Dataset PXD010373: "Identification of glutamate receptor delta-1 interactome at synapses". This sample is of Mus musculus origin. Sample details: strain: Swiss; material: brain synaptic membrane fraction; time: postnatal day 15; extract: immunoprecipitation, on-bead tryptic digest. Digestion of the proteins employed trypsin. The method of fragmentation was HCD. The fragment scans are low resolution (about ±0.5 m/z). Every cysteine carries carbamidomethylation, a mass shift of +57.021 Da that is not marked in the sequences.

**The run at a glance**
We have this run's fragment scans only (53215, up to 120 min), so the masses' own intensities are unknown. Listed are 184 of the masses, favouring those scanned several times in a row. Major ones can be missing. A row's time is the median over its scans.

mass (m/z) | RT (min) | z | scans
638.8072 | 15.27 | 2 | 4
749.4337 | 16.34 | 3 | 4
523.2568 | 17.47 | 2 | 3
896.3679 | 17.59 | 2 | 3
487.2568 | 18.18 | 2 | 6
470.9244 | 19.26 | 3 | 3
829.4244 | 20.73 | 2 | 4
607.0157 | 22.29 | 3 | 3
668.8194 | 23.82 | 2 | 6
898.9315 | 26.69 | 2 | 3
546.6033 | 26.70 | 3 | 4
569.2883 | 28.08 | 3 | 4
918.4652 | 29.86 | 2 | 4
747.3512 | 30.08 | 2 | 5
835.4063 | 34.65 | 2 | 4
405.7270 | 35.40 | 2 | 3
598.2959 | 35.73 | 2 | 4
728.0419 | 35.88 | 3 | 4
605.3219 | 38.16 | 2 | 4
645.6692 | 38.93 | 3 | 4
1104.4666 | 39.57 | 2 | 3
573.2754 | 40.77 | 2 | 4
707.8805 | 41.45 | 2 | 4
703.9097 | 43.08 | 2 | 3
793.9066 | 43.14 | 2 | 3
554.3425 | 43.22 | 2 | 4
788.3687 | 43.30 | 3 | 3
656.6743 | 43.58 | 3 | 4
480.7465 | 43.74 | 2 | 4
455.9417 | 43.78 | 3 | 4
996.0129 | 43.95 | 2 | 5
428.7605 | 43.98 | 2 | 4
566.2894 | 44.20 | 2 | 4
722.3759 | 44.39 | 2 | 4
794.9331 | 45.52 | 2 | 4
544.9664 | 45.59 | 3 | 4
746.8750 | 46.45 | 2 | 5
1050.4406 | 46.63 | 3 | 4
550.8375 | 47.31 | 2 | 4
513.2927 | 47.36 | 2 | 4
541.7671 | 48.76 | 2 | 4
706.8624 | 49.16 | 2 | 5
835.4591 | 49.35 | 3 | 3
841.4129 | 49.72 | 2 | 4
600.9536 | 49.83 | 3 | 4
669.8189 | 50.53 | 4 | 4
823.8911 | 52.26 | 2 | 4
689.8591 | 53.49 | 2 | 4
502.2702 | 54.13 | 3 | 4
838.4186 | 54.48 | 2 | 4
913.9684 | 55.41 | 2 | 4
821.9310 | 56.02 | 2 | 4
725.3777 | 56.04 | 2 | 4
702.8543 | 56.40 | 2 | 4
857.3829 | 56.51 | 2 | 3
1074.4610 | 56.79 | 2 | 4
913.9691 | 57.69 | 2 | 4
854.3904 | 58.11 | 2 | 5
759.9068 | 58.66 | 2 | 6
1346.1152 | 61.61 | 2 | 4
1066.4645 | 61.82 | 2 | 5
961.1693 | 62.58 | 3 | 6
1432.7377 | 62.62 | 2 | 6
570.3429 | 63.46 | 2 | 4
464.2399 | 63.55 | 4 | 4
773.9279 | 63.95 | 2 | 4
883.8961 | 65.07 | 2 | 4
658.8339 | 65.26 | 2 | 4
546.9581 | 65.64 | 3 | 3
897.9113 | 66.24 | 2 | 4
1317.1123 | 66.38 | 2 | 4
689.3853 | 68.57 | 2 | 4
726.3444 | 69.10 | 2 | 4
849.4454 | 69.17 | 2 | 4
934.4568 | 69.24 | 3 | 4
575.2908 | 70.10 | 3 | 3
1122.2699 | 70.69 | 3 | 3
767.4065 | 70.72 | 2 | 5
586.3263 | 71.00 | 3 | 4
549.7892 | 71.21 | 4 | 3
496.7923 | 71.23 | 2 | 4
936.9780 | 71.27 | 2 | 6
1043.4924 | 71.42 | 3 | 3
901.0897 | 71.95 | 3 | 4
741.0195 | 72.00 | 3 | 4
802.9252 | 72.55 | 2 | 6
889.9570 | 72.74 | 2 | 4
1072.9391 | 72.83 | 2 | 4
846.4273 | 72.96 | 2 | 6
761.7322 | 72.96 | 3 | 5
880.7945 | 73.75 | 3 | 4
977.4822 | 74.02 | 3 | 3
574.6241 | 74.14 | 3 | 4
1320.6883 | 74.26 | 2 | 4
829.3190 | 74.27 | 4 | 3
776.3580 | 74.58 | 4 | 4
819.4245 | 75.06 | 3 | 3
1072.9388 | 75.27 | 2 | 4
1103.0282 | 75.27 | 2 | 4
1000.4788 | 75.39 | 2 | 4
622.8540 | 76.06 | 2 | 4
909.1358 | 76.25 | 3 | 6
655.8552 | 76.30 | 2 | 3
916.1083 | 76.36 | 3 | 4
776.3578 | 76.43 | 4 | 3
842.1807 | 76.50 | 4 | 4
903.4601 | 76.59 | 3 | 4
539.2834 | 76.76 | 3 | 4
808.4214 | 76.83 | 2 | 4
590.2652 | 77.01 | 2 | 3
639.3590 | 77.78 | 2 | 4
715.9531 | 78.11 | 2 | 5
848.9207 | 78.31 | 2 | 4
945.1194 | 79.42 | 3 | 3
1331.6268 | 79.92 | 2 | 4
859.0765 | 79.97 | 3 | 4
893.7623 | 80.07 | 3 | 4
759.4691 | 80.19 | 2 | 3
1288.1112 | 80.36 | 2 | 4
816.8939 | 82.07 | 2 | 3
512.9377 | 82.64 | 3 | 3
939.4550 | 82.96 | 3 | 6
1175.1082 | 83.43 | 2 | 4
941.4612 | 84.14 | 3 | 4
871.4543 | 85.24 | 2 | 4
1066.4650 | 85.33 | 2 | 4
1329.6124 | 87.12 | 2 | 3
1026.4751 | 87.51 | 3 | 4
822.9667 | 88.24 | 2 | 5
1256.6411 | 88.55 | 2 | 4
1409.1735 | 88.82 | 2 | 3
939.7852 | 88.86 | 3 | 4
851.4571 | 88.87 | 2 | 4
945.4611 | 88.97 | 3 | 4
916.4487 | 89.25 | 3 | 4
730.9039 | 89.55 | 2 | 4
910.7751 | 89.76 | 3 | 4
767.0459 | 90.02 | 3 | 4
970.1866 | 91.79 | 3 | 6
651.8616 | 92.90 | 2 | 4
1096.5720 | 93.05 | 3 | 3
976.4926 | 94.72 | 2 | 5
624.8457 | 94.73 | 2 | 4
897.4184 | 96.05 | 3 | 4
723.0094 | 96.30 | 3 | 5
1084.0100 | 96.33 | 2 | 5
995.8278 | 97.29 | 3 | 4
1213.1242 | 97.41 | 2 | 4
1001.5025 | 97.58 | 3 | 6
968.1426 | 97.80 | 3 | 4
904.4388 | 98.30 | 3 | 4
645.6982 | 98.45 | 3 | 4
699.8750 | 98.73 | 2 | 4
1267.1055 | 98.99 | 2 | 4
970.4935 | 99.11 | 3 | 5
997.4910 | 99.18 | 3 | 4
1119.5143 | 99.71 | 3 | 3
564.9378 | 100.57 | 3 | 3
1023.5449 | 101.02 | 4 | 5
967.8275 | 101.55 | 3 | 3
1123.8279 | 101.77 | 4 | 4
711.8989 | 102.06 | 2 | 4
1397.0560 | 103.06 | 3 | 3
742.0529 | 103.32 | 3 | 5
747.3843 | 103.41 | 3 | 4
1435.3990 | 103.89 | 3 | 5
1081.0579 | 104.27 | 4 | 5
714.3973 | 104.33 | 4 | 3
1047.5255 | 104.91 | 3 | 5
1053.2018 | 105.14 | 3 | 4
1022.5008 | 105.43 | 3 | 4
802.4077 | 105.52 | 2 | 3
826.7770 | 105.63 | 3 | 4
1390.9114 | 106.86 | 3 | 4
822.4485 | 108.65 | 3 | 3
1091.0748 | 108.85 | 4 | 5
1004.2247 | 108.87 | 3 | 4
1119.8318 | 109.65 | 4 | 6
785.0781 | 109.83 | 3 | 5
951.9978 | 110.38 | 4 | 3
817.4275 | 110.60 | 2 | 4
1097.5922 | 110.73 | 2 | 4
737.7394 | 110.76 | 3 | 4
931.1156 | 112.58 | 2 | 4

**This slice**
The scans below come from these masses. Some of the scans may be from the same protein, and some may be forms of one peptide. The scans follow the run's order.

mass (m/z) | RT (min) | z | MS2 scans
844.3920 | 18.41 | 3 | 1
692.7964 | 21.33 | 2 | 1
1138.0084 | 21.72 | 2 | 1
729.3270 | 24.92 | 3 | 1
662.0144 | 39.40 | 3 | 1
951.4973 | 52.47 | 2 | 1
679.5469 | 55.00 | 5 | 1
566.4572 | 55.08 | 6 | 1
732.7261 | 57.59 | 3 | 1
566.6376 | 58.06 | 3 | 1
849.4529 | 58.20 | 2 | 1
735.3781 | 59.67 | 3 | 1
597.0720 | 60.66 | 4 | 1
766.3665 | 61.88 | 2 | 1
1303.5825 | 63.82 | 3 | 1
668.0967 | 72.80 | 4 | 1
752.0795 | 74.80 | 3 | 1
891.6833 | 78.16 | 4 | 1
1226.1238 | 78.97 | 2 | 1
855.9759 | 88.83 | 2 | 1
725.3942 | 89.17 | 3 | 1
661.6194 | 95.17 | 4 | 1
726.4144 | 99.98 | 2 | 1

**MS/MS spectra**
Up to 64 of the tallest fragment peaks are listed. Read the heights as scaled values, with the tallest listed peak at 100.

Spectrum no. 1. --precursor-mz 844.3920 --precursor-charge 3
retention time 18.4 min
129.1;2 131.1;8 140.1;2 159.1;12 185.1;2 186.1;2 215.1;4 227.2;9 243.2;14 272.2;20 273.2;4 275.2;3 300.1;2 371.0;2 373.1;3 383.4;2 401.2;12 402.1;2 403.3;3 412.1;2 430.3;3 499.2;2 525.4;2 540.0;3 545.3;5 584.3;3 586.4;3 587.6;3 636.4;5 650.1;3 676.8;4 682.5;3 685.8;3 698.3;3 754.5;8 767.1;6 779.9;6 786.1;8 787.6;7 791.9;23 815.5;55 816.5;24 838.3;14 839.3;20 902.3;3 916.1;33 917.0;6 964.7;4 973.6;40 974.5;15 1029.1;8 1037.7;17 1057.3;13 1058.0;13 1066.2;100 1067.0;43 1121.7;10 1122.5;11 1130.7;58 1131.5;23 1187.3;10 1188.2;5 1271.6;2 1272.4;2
Peptide call: SALEGQDSNPSSSNSSQDSLHKGAK
Estimated probability: 0.99
Identified fragments:
mz,ion
129.1,y1-H2O+
131.1,a2+
159.1,b2+
272.2,b3+
275.2,y3+
401.2,b4+
402.1,b4+ isotope
403.3,y4+
586.4,b6+
767.1,y15++
791.9,y23+++
815.5,y16++
839.3,b17++
902.3,b9+
916.1,y18++
973.6,y19++
1037.7,y20++
1057.3,y21-H2O++
1066.2,y21++
1121.7,y22-H2O++
1130.7,y22++
1187.3,y23++
1271.6,y12+
1272.4,y12+ isotope

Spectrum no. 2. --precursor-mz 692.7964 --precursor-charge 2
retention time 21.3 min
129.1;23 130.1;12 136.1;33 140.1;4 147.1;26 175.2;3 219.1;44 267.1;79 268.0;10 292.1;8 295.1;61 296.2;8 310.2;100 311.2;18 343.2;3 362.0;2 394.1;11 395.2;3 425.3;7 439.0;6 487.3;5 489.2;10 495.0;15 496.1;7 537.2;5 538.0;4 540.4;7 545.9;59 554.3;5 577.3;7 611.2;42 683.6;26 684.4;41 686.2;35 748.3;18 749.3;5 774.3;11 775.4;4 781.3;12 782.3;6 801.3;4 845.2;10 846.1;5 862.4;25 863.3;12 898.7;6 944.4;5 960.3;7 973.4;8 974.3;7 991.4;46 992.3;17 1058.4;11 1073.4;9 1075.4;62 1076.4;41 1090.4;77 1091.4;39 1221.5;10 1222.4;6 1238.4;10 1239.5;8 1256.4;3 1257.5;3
Peptide call: YMVENHGEDYK
Estimated probability: 0.99
Identified fragments:
mz,ion
129.1,y1-H2O+
147.1,y1+
267.1,a2+
292.1,y2-H2O+
295.1,b2+
310.2,y2+
394.1,b3+
395.2,b3+ isotope
425.3,y3+
537.2,y4-NH3+
545.9,y9++
554.3,y4+
611.2,y5+
683.6,precursor-H2O++
748.3,y6+
749.3,y6+ isotope
774.3,b6+
775.4,b6+ isotope
845.2,y7-NH3+
846.1,y7-NH3+ isotope
862.4,y7+
863.3,y7+ isotope
960.3,b8+
973.4,y8-H2O+
991.4,y8+
992.3,y8+ isotope
1058.4,b9-NH3+
1073.4,y9-NH3+
1075.4,b9+
1076.4,b9+ isotope
1090.4,y9+
1091.4,y9+ isotope
1221.5,y10+ or b10-NH3+
1238.4,b10+
1239.5,b10+ isotope

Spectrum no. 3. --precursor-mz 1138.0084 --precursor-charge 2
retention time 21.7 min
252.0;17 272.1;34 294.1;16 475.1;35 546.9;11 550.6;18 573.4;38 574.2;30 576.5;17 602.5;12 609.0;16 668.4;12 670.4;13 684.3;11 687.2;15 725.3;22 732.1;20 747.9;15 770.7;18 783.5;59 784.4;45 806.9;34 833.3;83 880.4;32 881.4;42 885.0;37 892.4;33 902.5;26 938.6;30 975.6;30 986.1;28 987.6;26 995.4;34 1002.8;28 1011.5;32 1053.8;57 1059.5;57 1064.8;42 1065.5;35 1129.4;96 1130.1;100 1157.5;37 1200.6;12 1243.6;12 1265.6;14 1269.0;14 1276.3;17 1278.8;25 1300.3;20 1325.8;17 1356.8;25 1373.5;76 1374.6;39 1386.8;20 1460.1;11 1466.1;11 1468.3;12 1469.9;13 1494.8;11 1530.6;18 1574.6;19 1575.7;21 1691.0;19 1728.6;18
Compared with scan 1, this peptide measures about 256.15 Da lighter. The peaks in common include that scan's b3+ and b9+. Moved by the same mass, divided by the ion's charge: scan 1's y16++ to 687.2 (y13++ here).
Peptide call: SALEGQDSNPSSSNSSQDSLHK
Estimated probability: 0.90
Identified fragments:
mz,ion
272.1,b3+
684.3,b7-NH3+
687.2,y13++
902.5,b9+
1129.4,precursor-H2O++
1276.3,y12+
1373.5,y13+
1530.6,b16-H2O+
1574.6,y15+
1575.7,y15+ isotope

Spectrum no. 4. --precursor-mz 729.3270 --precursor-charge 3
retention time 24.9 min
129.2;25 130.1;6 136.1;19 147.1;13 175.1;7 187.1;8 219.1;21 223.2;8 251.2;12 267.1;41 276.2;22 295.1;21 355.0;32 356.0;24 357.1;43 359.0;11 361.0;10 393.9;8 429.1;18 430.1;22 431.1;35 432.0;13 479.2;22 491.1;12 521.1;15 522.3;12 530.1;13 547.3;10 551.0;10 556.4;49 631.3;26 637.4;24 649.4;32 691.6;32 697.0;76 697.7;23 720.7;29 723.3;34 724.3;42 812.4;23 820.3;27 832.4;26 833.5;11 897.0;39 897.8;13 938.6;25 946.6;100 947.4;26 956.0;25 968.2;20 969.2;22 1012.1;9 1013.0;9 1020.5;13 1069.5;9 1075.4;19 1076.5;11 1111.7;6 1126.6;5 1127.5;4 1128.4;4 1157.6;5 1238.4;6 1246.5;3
Against scan 2, this peptide measures about 801.38 Da heavier. Recurring here: scan 2's b2+, b9+, b10+ and y1+. Shifted by that mass, divided by the ion's charge: scan 2's y2+ to 1111.7 (y9+ here), y9++ to 946.6 (y16++ here).
Peptide call: YMVENHGEDYKAMARDEK
Estimated probability: 0.99
Identified fragments:
mz,ion
129.2,y1-H2O+
136.1,Imm-Y
147.1,y1+
267.1,a2+
276.2,y2+
295.1,b2+
547.3,y4+
556.4,y9++
637.4,b5+
723.3,precursor-H2O+++
820.3,y7+ or b14++
832.4,y14++
897.0,y15++
946.6,y16++
956.0,b16++
1020.5,b17++
1075.4,b9+
1076.5,b9+ isotope
1111.7,y9+
1238.4,b10+

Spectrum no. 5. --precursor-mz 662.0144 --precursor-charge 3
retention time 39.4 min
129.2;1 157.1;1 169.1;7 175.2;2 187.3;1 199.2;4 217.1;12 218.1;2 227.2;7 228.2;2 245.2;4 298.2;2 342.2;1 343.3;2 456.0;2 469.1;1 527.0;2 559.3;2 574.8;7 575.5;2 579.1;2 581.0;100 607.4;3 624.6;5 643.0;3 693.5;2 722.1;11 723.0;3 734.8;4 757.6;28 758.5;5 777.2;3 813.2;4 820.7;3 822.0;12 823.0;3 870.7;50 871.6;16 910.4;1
Peptide call: IMPEAGTAGAQRLEPSTVR
Estimated probability: 0.99
Identified fragments:
mz,ion
217.1,a2+
227.2,b2-H2O+
245.2,b2+
559.3,y5+
581.0,y17+++
607.4,y11++
624.6,y18+++
643.0,y12++
693.5,y13++
722.1,y14++
757.6,y15++
822.0,y16++
870.7,y17++

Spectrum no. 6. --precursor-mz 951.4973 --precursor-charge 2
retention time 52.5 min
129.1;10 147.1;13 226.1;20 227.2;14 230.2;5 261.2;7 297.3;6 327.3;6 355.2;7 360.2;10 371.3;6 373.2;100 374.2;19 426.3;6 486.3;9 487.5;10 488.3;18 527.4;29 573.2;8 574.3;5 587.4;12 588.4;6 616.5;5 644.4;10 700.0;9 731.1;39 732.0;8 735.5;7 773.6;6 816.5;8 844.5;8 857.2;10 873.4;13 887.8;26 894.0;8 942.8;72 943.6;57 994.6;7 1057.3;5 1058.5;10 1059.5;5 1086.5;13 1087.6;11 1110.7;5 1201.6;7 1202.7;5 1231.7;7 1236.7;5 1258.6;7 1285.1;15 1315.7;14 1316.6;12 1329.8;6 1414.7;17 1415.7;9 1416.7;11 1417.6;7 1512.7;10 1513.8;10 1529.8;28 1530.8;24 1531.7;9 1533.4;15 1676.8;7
Peptide call: KPYVVNDLEAEASLPEK
Estimated probability: 0.99
Identified fragments:
mz,ion
129.1,y1-H2O+
147.1,y1+
226.1,b2+
355.2,y3-H2O+
371.3,b3-H2O+
373.2,y3+
374.2,y3+ isotope
486.3,y4+
487.5,y9++
488.3,b4+
573.2,y5+
587.4,b5+
588.4,b5+ isotope
644.4,y6+
773.6,y7+
816.5,b7+
844.5,y8+
942.8,precursor-H2O++
1058.5,b9+
1059.5,b9+ isotope
1086.5,y10+
1201.6,y11+
1202.7,y11+ isotope
1258.6,b11+
1315.7,y12+
1316.6,y12+ isotope
1329.8,b12+
1414.7,y13+
1415.7,y13+ isotope
1416.7,b13+
1417.6,b13+ isotope
1512.7,b14-NH3+
1513.8,y14+
1529.8,b14+
1530.8,b14+ isotope
1676.8,y15+

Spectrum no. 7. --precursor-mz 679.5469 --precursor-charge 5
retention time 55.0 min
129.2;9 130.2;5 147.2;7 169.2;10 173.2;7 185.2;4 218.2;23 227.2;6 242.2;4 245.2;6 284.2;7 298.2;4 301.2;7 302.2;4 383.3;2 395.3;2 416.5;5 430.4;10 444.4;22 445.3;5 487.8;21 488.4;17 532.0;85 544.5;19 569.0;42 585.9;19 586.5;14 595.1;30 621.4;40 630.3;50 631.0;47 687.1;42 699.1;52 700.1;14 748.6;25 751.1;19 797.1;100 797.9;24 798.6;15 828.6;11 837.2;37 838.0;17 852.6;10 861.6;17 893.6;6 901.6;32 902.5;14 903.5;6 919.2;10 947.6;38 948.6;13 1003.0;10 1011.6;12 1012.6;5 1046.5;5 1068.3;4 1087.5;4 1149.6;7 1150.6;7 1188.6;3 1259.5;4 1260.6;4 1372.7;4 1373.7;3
Peptide call: LRSFSMHDLTAIQGDEPVGHRPYQTLPEAK
Estimated probability: 0.99
Identified fragments:
mz,ion
129.2,y1-H2O+
147.2,y1+
218.2,y2+
242.2,a2+
430.4,b7++
444.4,y4+
445.3,y4+ isotope
487.8,b8++
544.5,b9++
595.1,b10++
630.3,b11++
687.1,b12++
699.1,y12++
748.6,y13++
751.1,b13++
797.1,y14++
837.2,b15++
852.6,y15-H2O++
861.6,y15++
901.6,b16++
919.2,y16++
947.6,y17++
1011.6,y18++
1046.5,y9+
1068.3,y19++
1087.5,b9+
1188.6,b10+
1259.5,b11+
1260.6,b11+ isotope
1372.7,b12+
1373.7,b12+ isotope

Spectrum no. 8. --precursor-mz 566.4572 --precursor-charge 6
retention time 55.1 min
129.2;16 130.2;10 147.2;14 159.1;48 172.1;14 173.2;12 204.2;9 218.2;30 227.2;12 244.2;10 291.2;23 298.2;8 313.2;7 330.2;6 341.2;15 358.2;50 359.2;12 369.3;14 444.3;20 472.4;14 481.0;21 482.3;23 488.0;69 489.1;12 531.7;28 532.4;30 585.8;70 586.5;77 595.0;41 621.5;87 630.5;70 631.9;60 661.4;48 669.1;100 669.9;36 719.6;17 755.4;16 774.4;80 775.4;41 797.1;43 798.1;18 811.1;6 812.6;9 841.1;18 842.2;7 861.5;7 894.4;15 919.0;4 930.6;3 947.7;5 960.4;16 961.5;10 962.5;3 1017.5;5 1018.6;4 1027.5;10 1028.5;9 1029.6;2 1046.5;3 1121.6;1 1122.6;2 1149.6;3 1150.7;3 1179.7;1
Same neutral mass as scan 7, at another charge and at about the same time. The peaks in common include that scan's y1+, y2+, y4+, y9+, y14++, y15++, y16++ and y17++.
Peptide call: LRSFSMHDLTAIQGDEPVGHRPYQTLPEAK
Estimated probability: 0.90
Identified fragments:
mz,ion
129.2,y1-H2O+
147.2,y1+
218.2,y2+
444.3,y4+
488.0,b8++
595.0,b10++
630.5,b11++
797.1,y14++
861.5,y15++
919.0,y16++
947.7,y17++
1046.5,y9+

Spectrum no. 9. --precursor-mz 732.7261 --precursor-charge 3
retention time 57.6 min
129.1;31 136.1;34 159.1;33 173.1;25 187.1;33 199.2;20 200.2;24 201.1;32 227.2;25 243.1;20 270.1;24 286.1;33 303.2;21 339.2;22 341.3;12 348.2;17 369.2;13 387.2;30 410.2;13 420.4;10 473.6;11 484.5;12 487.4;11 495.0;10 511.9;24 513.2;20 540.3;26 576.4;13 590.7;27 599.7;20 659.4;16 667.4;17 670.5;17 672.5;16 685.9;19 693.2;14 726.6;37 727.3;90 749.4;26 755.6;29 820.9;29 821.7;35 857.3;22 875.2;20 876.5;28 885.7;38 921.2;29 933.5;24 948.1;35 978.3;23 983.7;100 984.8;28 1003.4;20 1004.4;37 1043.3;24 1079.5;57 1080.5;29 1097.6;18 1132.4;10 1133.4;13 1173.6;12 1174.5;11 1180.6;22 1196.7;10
Peptide call: QNLAEMGLAMDPNKAVPLRK
Estimated probability: 0.99
Identified fragments:
mz,ion
129.1,y1-H2O+
243.1,b2+
303.2,y2+
339.2,b3-NH3+
410.2,b4-NH3+
511.9,y9++
513.2,y4+
670.5,y12++
693.2,b13++
755.6,y14++
820.9,y15++
857.3,b8+
885.7,y16++
921.2,y17++

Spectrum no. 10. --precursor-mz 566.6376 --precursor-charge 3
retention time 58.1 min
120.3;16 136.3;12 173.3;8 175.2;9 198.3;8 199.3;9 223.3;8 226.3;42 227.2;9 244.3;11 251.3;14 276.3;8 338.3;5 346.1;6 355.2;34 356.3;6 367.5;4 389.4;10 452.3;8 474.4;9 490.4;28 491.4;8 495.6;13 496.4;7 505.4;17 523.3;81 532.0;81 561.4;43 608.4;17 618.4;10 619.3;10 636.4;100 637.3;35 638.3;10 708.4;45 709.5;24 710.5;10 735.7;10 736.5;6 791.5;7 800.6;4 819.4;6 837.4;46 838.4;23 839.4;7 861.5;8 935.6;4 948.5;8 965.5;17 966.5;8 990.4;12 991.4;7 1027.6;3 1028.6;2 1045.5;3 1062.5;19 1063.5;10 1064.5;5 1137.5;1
Peptide call: HLNSALPQEFATLTR
Estimated probability: 0.99
Identified fragments:
mz,ion
120.3,Imm-F
175.2,y1+
223.3,a2+
251.3,b2+
276.3,y2+
367.5,b7++
389.4,y3+
452.3,b4+
474.4,y8-H2O++
490.4,y4+
491.4,y4+ isotope
495.6,b9++
505.4,b5-H2O+
523.3,b5+
532.0,y9++
561.4,y5+
608.4,a6+
618.4,b6-H2O+
636.4,b6+
637.3,b6+ isotope
708.4,y6+
709.5,y6+ isotope
819.4,y7-H2O+
837.4,y7+
838.4,y7+ isotope
861.5,b8+
948.5,y8-NH3+
965.5,y8+
966.5,y8+ isotope
990.4,b9+
991.4,b9+ isotope
1045.5,y9-NH3+
1062.5,y9+
1063.5,y9+ isotope
1137.5,b10+

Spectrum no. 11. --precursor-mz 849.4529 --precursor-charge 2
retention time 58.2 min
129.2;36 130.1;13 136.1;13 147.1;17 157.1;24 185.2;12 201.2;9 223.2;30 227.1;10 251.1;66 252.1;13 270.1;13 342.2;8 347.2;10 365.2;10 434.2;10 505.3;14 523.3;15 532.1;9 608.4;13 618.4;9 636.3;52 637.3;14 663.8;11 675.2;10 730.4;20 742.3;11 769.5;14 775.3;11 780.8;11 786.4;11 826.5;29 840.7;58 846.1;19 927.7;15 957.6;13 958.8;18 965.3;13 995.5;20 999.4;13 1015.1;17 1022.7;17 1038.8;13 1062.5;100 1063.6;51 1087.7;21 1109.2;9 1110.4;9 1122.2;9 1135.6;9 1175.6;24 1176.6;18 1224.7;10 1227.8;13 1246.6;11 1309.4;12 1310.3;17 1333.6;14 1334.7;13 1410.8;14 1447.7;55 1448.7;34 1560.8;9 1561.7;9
Same neutral mass as scan 10, in a different charge state and at about the same time. Shared peaks include scan 10's b2+, b5+, b6+ and y9+.
Peptide call: HLNSALPQEFATLTR
Estimated probability: 0.99
Identified fragments:
mz,ion
157.1,y1-H2O+
223.2,a2+
251.1,b2+
347.2,b3-H2O+
365.2,b3+
434.2,b4-H2O+
505.3,b5-H2O+
523.3,b5+
608.4,a6+
618.4,b6-H2O+
636.3,b6+
637.3,b6+ isotope
840.7,precursor-H2O++
1062.5,y9+
1063.6,y9+ isotope
1175.6,y10+
1176.6,y10+ isotope
1246.6,y11+
1333.6,y12+
1334.7,y12+ isotope
1447.7,y13+
1448.7,y13+ isotope
1560.8,y14+
1561.7,y14+ isotope

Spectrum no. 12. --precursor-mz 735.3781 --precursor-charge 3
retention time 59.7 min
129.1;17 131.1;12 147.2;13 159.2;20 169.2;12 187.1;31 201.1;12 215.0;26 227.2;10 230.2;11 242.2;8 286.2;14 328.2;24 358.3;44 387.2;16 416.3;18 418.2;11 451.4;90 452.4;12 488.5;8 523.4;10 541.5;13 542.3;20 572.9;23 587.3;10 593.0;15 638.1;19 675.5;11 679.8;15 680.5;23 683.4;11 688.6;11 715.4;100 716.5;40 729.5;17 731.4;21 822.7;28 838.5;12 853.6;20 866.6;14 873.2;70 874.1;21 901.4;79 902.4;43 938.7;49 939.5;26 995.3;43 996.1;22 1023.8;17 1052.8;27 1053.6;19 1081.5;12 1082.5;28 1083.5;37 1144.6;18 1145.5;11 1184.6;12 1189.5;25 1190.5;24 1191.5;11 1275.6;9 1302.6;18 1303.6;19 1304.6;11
Peptide call: SAAQDLDRMGVMTLPSDLRK
Estimated probability: 0.99
Identified fragments:
mz,ion
129.1,y1-H2O+
131.1,a2+
147.2,y1+
159.2,b2+
230.2,b3+
286.2,y2-NH3+
358.3,b4+ or y6++
416.3,y3+
523.4,b10++
572.9,b11++
679.8,b13-H2O++
715.4,y6+
716.5,y6+ isotope
729.5,precursor-H2O+++
866.6,y15++
1023.8,y18++
1144.6,b11+
1145.5,b11+ isotope
1275.6,b12+

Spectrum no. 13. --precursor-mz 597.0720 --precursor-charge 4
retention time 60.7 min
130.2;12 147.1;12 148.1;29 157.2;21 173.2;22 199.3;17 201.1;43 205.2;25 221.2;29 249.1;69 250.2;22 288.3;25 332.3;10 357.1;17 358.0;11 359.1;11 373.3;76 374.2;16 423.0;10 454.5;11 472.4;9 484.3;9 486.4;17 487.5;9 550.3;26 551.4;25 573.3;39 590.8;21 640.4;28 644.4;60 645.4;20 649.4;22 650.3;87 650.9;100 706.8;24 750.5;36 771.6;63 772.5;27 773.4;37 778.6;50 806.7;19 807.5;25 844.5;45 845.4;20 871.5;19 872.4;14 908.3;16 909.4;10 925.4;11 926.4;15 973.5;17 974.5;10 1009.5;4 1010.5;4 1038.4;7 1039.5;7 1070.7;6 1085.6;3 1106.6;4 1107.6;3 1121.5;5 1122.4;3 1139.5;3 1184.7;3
Compared with scan 6, the neutral mass is about 483.28 Da heavier. The peaks in common include scan 6's y1+, y3+, y5+, y6+, y7+ and y8+. Moved by the same mass: that scan's b5+ to 1070.7 (b9+ here).
Peptide call: DLVRKPYVVNDLEAEASLPEK
Estimated probability: 0.99
Identified fragments:
mz,ion
147.1,y1+
201.1,a2+
373.3,y3+
374.2,y3+ isotope
423.0,y8++
484.3,b4+
486.4,y4+ or b8++
573.3,y5+
644.4,y6+
645.4,y6+ isotope
649.4,y12-H2O++
650.3,b11++
771.6,b13++
773.4,y7+
844.5,y8+
845.4,y8+ isotope
871.5,b15++
973.5,y9+
974.5,y9+ isotope
1070.7,b9+
1184.7,b10+

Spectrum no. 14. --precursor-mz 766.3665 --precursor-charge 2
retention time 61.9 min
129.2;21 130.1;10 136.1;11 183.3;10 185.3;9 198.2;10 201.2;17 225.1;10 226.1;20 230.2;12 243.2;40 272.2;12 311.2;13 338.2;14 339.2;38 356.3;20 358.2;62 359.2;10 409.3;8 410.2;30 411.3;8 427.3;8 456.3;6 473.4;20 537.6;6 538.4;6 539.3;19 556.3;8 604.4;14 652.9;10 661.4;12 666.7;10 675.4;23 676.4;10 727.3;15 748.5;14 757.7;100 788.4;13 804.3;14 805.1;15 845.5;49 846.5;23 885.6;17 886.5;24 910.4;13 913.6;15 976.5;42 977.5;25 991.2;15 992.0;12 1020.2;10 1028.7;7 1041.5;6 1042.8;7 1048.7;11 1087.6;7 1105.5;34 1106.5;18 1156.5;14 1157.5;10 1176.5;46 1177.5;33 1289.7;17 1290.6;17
Peptide call: QNLAEMGLAMDPNK
Estimated probability: 0.99
Identified fragments:
mz,ion
129.2,y1-H2O+
225.1,b2-H2O+
226.1,b2-NH3+
243.2,b2+
338.2,b3-H2O+
339.2,b3-NH3+
356.3,b3+
358.2,y3+
359.2,y3+ isotope
409.3,b4-H2O+
410.2,b4-NH3+
411.3,b4-NH3+ isotope
427.3,b4+
456.3,y4-NH3+
473.4,y4+
538.4,b5-H2O+
539.3,b5-NH3+
556.3,b5+
604.4,y5+
675.4,y6+
676.4,y6+ isotope
727.3,b7-NH3+
757.7,precursor-H2O++
788.4,y7+
845.5,y8+
846.5,y8+ isotope
976.5,y9+
977.5,y9+ isotope
1041.5,b10-H2O+
1087.6,y10-H2O+
1105.5,y10+
1106.5,y10+ isotope
1156.5,b11-H2O+
1176.5,y11+
1177.5,y11+ isotope
1289.7,y12+
1290.6,y12+ isotope

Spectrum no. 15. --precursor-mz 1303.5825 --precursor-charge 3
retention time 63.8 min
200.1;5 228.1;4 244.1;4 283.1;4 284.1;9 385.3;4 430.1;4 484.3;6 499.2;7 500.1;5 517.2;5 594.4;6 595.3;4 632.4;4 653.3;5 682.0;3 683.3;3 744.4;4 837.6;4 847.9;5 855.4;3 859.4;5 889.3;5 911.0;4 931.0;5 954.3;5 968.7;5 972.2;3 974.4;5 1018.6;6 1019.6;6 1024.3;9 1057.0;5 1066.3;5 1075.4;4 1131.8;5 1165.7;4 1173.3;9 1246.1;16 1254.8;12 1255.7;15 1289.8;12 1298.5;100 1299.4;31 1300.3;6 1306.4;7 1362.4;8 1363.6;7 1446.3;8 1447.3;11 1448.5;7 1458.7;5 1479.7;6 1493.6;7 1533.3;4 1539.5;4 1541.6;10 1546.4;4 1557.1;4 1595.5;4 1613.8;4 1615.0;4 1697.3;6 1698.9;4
Peptide call: QATESPAYGIPLKDGSEQTDEEAEGPFSDDEMVTHK
Estimated probability: 0.90
Identified fragments:
mz,ion
200.1,b2+
283.1,b3-H2O+
284.1,y2+
385.3,y3+
484.3,y4+
499.2,b5-H2O+
517.2,b5+
653.3,y11++
682.0,y12++
744.4,y6+
859.4,y7+
911.0,y16++
974.4,y8+
1018.6,b10+
1254.8,b35+++ or y35-H2O+++
1362.4,y12+
1446.3,y26++

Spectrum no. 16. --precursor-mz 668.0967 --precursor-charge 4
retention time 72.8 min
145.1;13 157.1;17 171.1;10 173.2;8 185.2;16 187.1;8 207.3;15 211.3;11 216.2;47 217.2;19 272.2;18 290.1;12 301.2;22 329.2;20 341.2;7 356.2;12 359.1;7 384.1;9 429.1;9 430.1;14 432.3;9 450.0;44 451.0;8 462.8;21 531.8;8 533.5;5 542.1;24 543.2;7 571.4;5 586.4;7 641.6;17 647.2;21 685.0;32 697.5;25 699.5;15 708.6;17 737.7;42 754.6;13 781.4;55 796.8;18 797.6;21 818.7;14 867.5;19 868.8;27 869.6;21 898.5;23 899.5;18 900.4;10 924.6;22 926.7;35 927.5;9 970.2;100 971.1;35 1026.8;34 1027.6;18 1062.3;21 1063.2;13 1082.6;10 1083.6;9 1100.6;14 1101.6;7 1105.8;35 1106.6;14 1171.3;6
Peptide call: SGAIMSALSDTEIQREIGISNALHR
Estimated probability: 0.99
Identified fragments:
mz,ion
145.1,b2+
157.1,y1-H2O+ or y2++
216.2,b3+
329.2,b4+
647.2,y17+++
685.0,y18+++
697.5,y6+ or y12++
708.6,y19+++
737.7,y20+++
818.7,y14++
867.5,y8+
926.7,y16++
970.2,y17++
1026.8,y18++
1062.3,y19++
1105.8,y20++

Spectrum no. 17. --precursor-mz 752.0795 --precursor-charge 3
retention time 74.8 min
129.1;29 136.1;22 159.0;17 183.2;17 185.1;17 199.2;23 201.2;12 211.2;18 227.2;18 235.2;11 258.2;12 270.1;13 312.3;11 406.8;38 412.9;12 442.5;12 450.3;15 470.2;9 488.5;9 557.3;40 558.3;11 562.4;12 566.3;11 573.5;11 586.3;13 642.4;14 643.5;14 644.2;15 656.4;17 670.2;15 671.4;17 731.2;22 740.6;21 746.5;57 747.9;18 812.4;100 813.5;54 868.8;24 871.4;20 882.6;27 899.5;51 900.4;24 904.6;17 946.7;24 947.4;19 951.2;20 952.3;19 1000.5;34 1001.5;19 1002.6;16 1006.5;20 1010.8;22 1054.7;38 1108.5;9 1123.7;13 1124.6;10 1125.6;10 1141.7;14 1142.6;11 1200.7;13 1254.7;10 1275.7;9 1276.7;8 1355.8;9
Peptide call: LRLAIQEMVSLTSPSAPPTSR
Estimated probability: 0.99
Identified fragments:
mz,ion
270.1,b2+
406.8,y8++
412.9,b7++
450.3,y9++
557.3,y5+
558.3,y5+ isotope
562.4,b10-H2O++
746.5,precursor-H2O+++
812.4,y8+
813.5,y8+ isotope
899.5,y9+
900.4,y9+ isotope
946.7,b18++
1000.5,y10+
1001.5,y10+ isotope
1054.7,b9+
1141.7,b10+
1142.6,b10+ isotope
1200.7,y12+
1254.7,b11+
1355.8,b12+

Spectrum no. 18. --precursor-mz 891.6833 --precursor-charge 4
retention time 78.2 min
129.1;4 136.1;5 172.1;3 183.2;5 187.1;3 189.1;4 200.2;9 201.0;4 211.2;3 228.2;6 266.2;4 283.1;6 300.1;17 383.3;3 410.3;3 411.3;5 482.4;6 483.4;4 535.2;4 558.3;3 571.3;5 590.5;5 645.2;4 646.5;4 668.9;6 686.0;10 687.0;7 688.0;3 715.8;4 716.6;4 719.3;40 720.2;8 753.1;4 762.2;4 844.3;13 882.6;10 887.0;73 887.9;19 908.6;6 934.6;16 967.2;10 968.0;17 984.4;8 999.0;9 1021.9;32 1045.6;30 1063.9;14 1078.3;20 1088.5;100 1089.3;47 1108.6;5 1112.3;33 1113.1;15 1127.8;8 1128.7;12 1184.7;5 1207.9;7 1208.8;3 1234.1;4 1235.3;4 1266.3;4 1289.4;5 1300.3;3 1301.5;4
Peptide call: no confident match

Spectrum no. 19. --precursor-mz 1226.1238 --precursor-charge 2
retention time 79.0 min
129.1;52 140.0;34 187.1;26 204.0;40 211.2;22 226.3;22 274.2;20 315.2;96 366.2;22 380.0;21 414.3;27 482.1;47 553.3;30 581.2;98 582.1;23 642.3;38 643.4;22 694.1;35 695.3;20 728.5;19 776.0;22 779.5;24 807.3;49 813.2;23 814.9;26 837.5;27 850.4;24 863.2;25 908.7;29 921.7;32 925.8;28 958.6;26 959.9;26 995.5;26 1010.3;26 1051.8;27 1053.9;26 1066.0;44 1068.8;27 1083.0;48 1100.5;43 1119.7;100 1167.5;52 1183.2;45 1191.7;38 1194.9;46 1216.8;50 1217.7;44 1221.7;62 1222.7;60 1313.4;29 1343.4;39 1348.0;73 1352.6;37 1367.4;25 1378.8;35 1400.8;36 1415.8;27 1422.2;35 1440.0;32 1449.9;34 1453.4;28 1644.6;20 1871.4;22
Peptide call: DATGHVLLTDSELSLQEPMVPAK
Estimated probability: 0.99
Identified fragments:
mz,ion
129.1,y1-H2O+
187.1,b2+
315.2,y3+
414.3,y4+
482.1,b5+
581.2,b6+
582.1,b6+ isotope
642.3,y6+
694.1,b7+
695.3,b7+ isotope
807.3,b8+
995.5,a10+ or y9-NH3+
1053.9,y19++
1083.0,y20++
1216.8,precursor-H2O++
1352.6,b13+
1644.6,y15+

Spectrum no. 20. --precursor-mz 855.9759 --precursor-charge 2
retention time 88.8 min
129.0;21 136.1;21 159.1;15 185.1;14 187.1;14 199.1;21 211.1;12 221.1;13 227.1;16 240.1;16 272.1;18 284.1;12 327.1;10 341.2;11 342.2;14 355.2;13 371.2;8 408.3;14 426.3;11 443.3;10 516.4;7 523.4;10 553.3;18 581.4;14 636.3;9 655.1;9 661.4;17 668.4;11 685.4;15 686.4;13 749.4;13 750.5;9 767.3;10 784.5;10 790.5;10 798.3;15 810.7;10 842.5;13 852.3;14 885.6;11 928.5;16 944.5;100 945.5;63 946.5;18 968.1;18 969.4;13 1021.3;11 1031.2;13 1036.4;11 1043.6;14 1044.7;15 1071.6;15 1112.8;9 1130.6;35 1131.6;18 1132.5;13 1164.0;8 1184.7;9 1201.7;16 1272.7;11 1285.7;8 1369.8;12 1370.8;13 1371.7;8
Peptide call: ILDPAASVPSVFIEPR
Estimated probability: 0.99
Identified fragments:
mz,ion
199.1,a2+
227.1,b2+
272.1,y2+
342.2,b3+
553.3,a6+
581.4,b6+
661.4,y5+
668.4,b7+
685.4,y13++
749.4,b8-H2O+
767.3,b8+
944.5,y8+
945.5,y8+ isotope
1043.6,y9+
1130.6,y10+
1131.6,y10+ isotope
1201.7,y11+
1272.7,y12+
1369.8,y13+
1370.8,y13+ isotope

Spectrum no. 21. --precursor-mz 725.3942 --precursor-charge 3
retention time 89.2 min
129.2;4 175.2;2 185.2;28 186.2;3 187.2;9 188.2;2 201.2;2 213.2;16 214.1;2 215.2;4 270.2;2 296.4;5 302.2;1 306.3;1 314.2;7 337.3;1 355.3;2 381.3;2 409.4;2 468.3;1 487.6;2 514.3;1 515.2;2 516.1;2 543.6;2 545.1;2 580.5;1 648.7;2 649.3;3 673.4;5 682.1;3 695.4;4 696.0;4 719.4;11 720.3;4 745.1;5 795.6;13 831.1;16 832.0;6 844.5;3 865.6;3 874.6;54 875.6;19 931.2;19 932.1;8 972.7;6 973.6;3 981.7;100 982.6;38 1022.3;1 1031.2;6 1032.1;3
Peptide call: LVTLSATVTELEEDLGTARR
Estimated probability: 0.99
Identified fragments:
mz,ion
185.2,a2+
213.2,b2+
296.4,b3-H2O+
409.4,b4-H2O+
673.4,y6+
695.4,y12++
719.4,precursor-H2O+++
745.1,y13++
795.6,y14++
831.1,y15++
865.6,y16-H2O++
874.6,y16++
931.2,y17++
972.7,y18-H2O++
981.7,y18++
1031.2,y19++

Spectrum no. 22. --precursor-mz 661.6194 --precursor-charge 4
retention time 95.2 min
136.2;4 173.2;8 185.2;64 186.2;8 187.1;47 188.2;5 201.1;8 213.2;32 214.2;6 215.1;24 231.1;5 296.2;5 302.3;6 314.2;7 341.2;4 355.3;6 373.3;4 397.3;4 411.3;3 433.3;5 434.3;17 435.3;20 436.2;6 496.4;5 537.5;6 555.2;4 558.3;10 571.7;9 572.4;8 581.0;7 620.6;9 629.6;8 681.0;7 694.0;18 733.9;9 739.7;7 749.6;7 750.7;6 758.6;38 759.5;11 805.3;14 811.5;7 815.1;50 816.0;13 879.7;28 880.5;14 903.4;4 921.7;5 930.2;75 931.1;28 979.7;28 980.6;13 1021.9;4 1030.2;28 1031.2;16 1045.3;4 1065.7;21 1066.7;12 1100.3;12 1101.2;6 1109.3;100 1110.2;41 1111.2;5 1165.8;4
Against scan 21, this peptide measures about 469.29 Da heavier. Shared peaks include scan 21's b2+. Shifted by that mass, divided by the ion's charge: scan 21's y12++ to 930.2 (y16++ here), y13++ to 979.7 (y17++ here), y14++ to 1030.2 (y18++ here), y15++ to 1065.7 (y19++ here), y16++ to 1109.3 (y20++ here).
Peptide call: LVTLSATVTELEEDLGTARRDLIK
Estimated probability: 0.99
Identified fragments:
mz,ion
185.2,a2+
187.1,y3++
213.2,b2+
296.2,b3-H2O+
314.2,b3+
355.3,y3-H2O+
373.3,y3+
496.4,b5-H2O+
620.6,b12-H2O++ or y16+++
694.0,y12++ or b13++
749.6,y13-H2O++
758.6,y13++
815.1,y14++
879.7,y15++
930.2,y16++
979.7,y17++
1030.2,y18++
1065.7,y19++
1100.3,y20-H2O++
1109.3,y20++
1165.8,y21++

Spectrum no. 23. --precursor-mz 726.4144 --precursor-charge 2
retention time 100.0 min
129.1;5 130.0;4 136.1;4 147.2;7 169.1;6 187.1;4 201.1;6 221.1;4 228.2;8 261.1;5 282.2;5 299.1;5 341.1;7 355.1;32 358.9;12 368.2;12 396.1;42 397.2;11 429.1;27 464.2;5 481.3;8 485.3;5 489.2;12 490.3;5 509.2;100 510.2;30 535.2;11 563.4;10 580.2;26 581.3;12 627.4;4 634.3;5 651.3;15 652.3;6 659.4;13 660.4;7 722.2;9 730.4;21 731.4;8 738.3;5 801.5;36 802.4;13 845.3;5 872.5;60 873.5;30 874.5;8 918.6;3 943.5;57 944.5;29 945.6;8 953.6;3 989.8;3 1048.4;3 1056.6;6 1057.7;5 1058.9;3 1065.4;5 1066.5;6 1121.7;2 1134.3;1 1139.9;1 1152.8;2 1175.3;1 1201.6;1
Peptide call: (-17.03)-QGLNLAAAAAVTAAVK
Estimated probability: 0.99
Identified fragments:
mz,ion
129.1,y1-H2O+
147.2,y1+
169.1,b2+
228.2,y2-H2O+
282.2,b3+
368.2,a4+
396.1,b4+
397.2,b4+ isotope
481.3,a5+
489.2,y5+
509.2,b5+
510.2,b5+ isotope
563.4,b6-NH3+
580.2,b6+
581.3,b6+ isotope
634.3,b7-NH3+
651.3,b7+
652.3,b7+ isotope
659.4,y7+
660.4,y7+ isotope
722.2,b8+
730.4,y8+
731.4,y8+ isotope
801.5,y9+
802.4,y9+ isotope
872.5,y10+
873.5,y10+ isotope
943.5,y11+
944.5,y11+ isotope
1056.6,y12+

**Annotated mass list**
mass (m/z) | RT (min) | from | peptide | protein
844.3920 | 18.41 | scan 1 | SALEGQDSNPSSSNSSQDSLHKGAK | Ppfia4
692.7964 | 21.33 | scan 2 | YMVENHGEDYK | Nop16
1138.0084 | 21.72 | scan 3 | SALEGQDSNPSSSNSSQDSLHK | Ppfia4
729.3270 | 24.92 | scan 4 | YMVENHGEDYKAMARDEK | Nop16
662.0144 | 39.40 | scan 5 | IMPEAGTAGAQRLEPSTVR | Ppfia4
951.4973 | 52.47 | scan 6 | KPYVVNDLEAEASLPEK | Nop16
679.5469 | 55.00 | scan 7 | LRSFSMHDLTAIQGDEPVGHRPYQTLPEAK | Reep3
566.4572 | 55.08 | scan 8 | LRSFSMHDLTAIQGDEPVGHRPYQTLPEAK | Reep3
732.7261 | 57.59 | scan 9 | QNLAEMGLAMDPNKAVPLRK | Nop16
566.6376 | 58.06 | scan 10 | HLNSALPQEFATLTR | Ppfia4
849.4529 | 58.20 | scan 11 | HLNSALPQEFATLTR | Ppfia4
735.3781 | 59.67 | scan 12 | SAAQDLDRMGVMTLPSDLRK | Ppfia4
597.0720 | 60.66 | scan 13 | DLVRKPYVVNDLEAEASLPEK | Nop16
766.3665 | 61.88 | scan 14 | QNLAEMGLAMDPNK | Nop16
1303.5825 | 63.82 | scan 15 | QATESPAYGIPLKDGSEQTDEEAEGPFSDDEMVTHK | Reep3
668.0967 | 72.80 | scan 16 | SGAIMSALSDTEIQREIGISNALHR | Ppfia4
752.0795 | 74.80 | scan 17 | LRLAIQEMVSLTSPSAPPTSR | Ppfia4
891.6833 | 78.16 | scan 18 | unassigned | -
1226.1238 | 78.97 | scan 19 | DATGHVLLTDSELSLQEPMVPAK | Ppfia4
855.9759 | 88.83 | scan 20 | ILDPAASVPSVFIEPR | Kiaa1549
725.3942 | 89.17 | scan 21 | LVTLSATVTELEEDLGTARR | Ppfia4
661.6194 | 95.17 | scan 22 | LVTLSATVTELEEDLGTARRDLIK | Ppfia4
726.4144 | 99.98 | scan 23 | (-17.03)-QGLNLAAAAAVTAAVK | Reep3

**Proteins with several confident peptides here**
- Scans 1, 3, 5, 10, 11, 12, 16, 17, 19, 21 and 22: 10 peptides of Liprin-alpha 4 (Ppfia4, B8QI36). These scans cover residues 71-85, 249-272, 656-675, 726-750, 776-798, 858-882, 885-905 and 1165-1183 of its 1187 residues.
- Scans 2, 4, 6, 9, 13 and 14: 6 peptides of Nucleolar protein 16 (Nop16, Q9CPT5). These scans cover residues 51-70, 86-106 and 121-138 of its 178 residues.
- Scans 7, 8, 15 and 23: 3 peptides of Receptor expression-enhancing protein 3 (Reep3, Q99KK1). These scans cover residues 124-139, 148-177 and 182-217 of its 254 residues.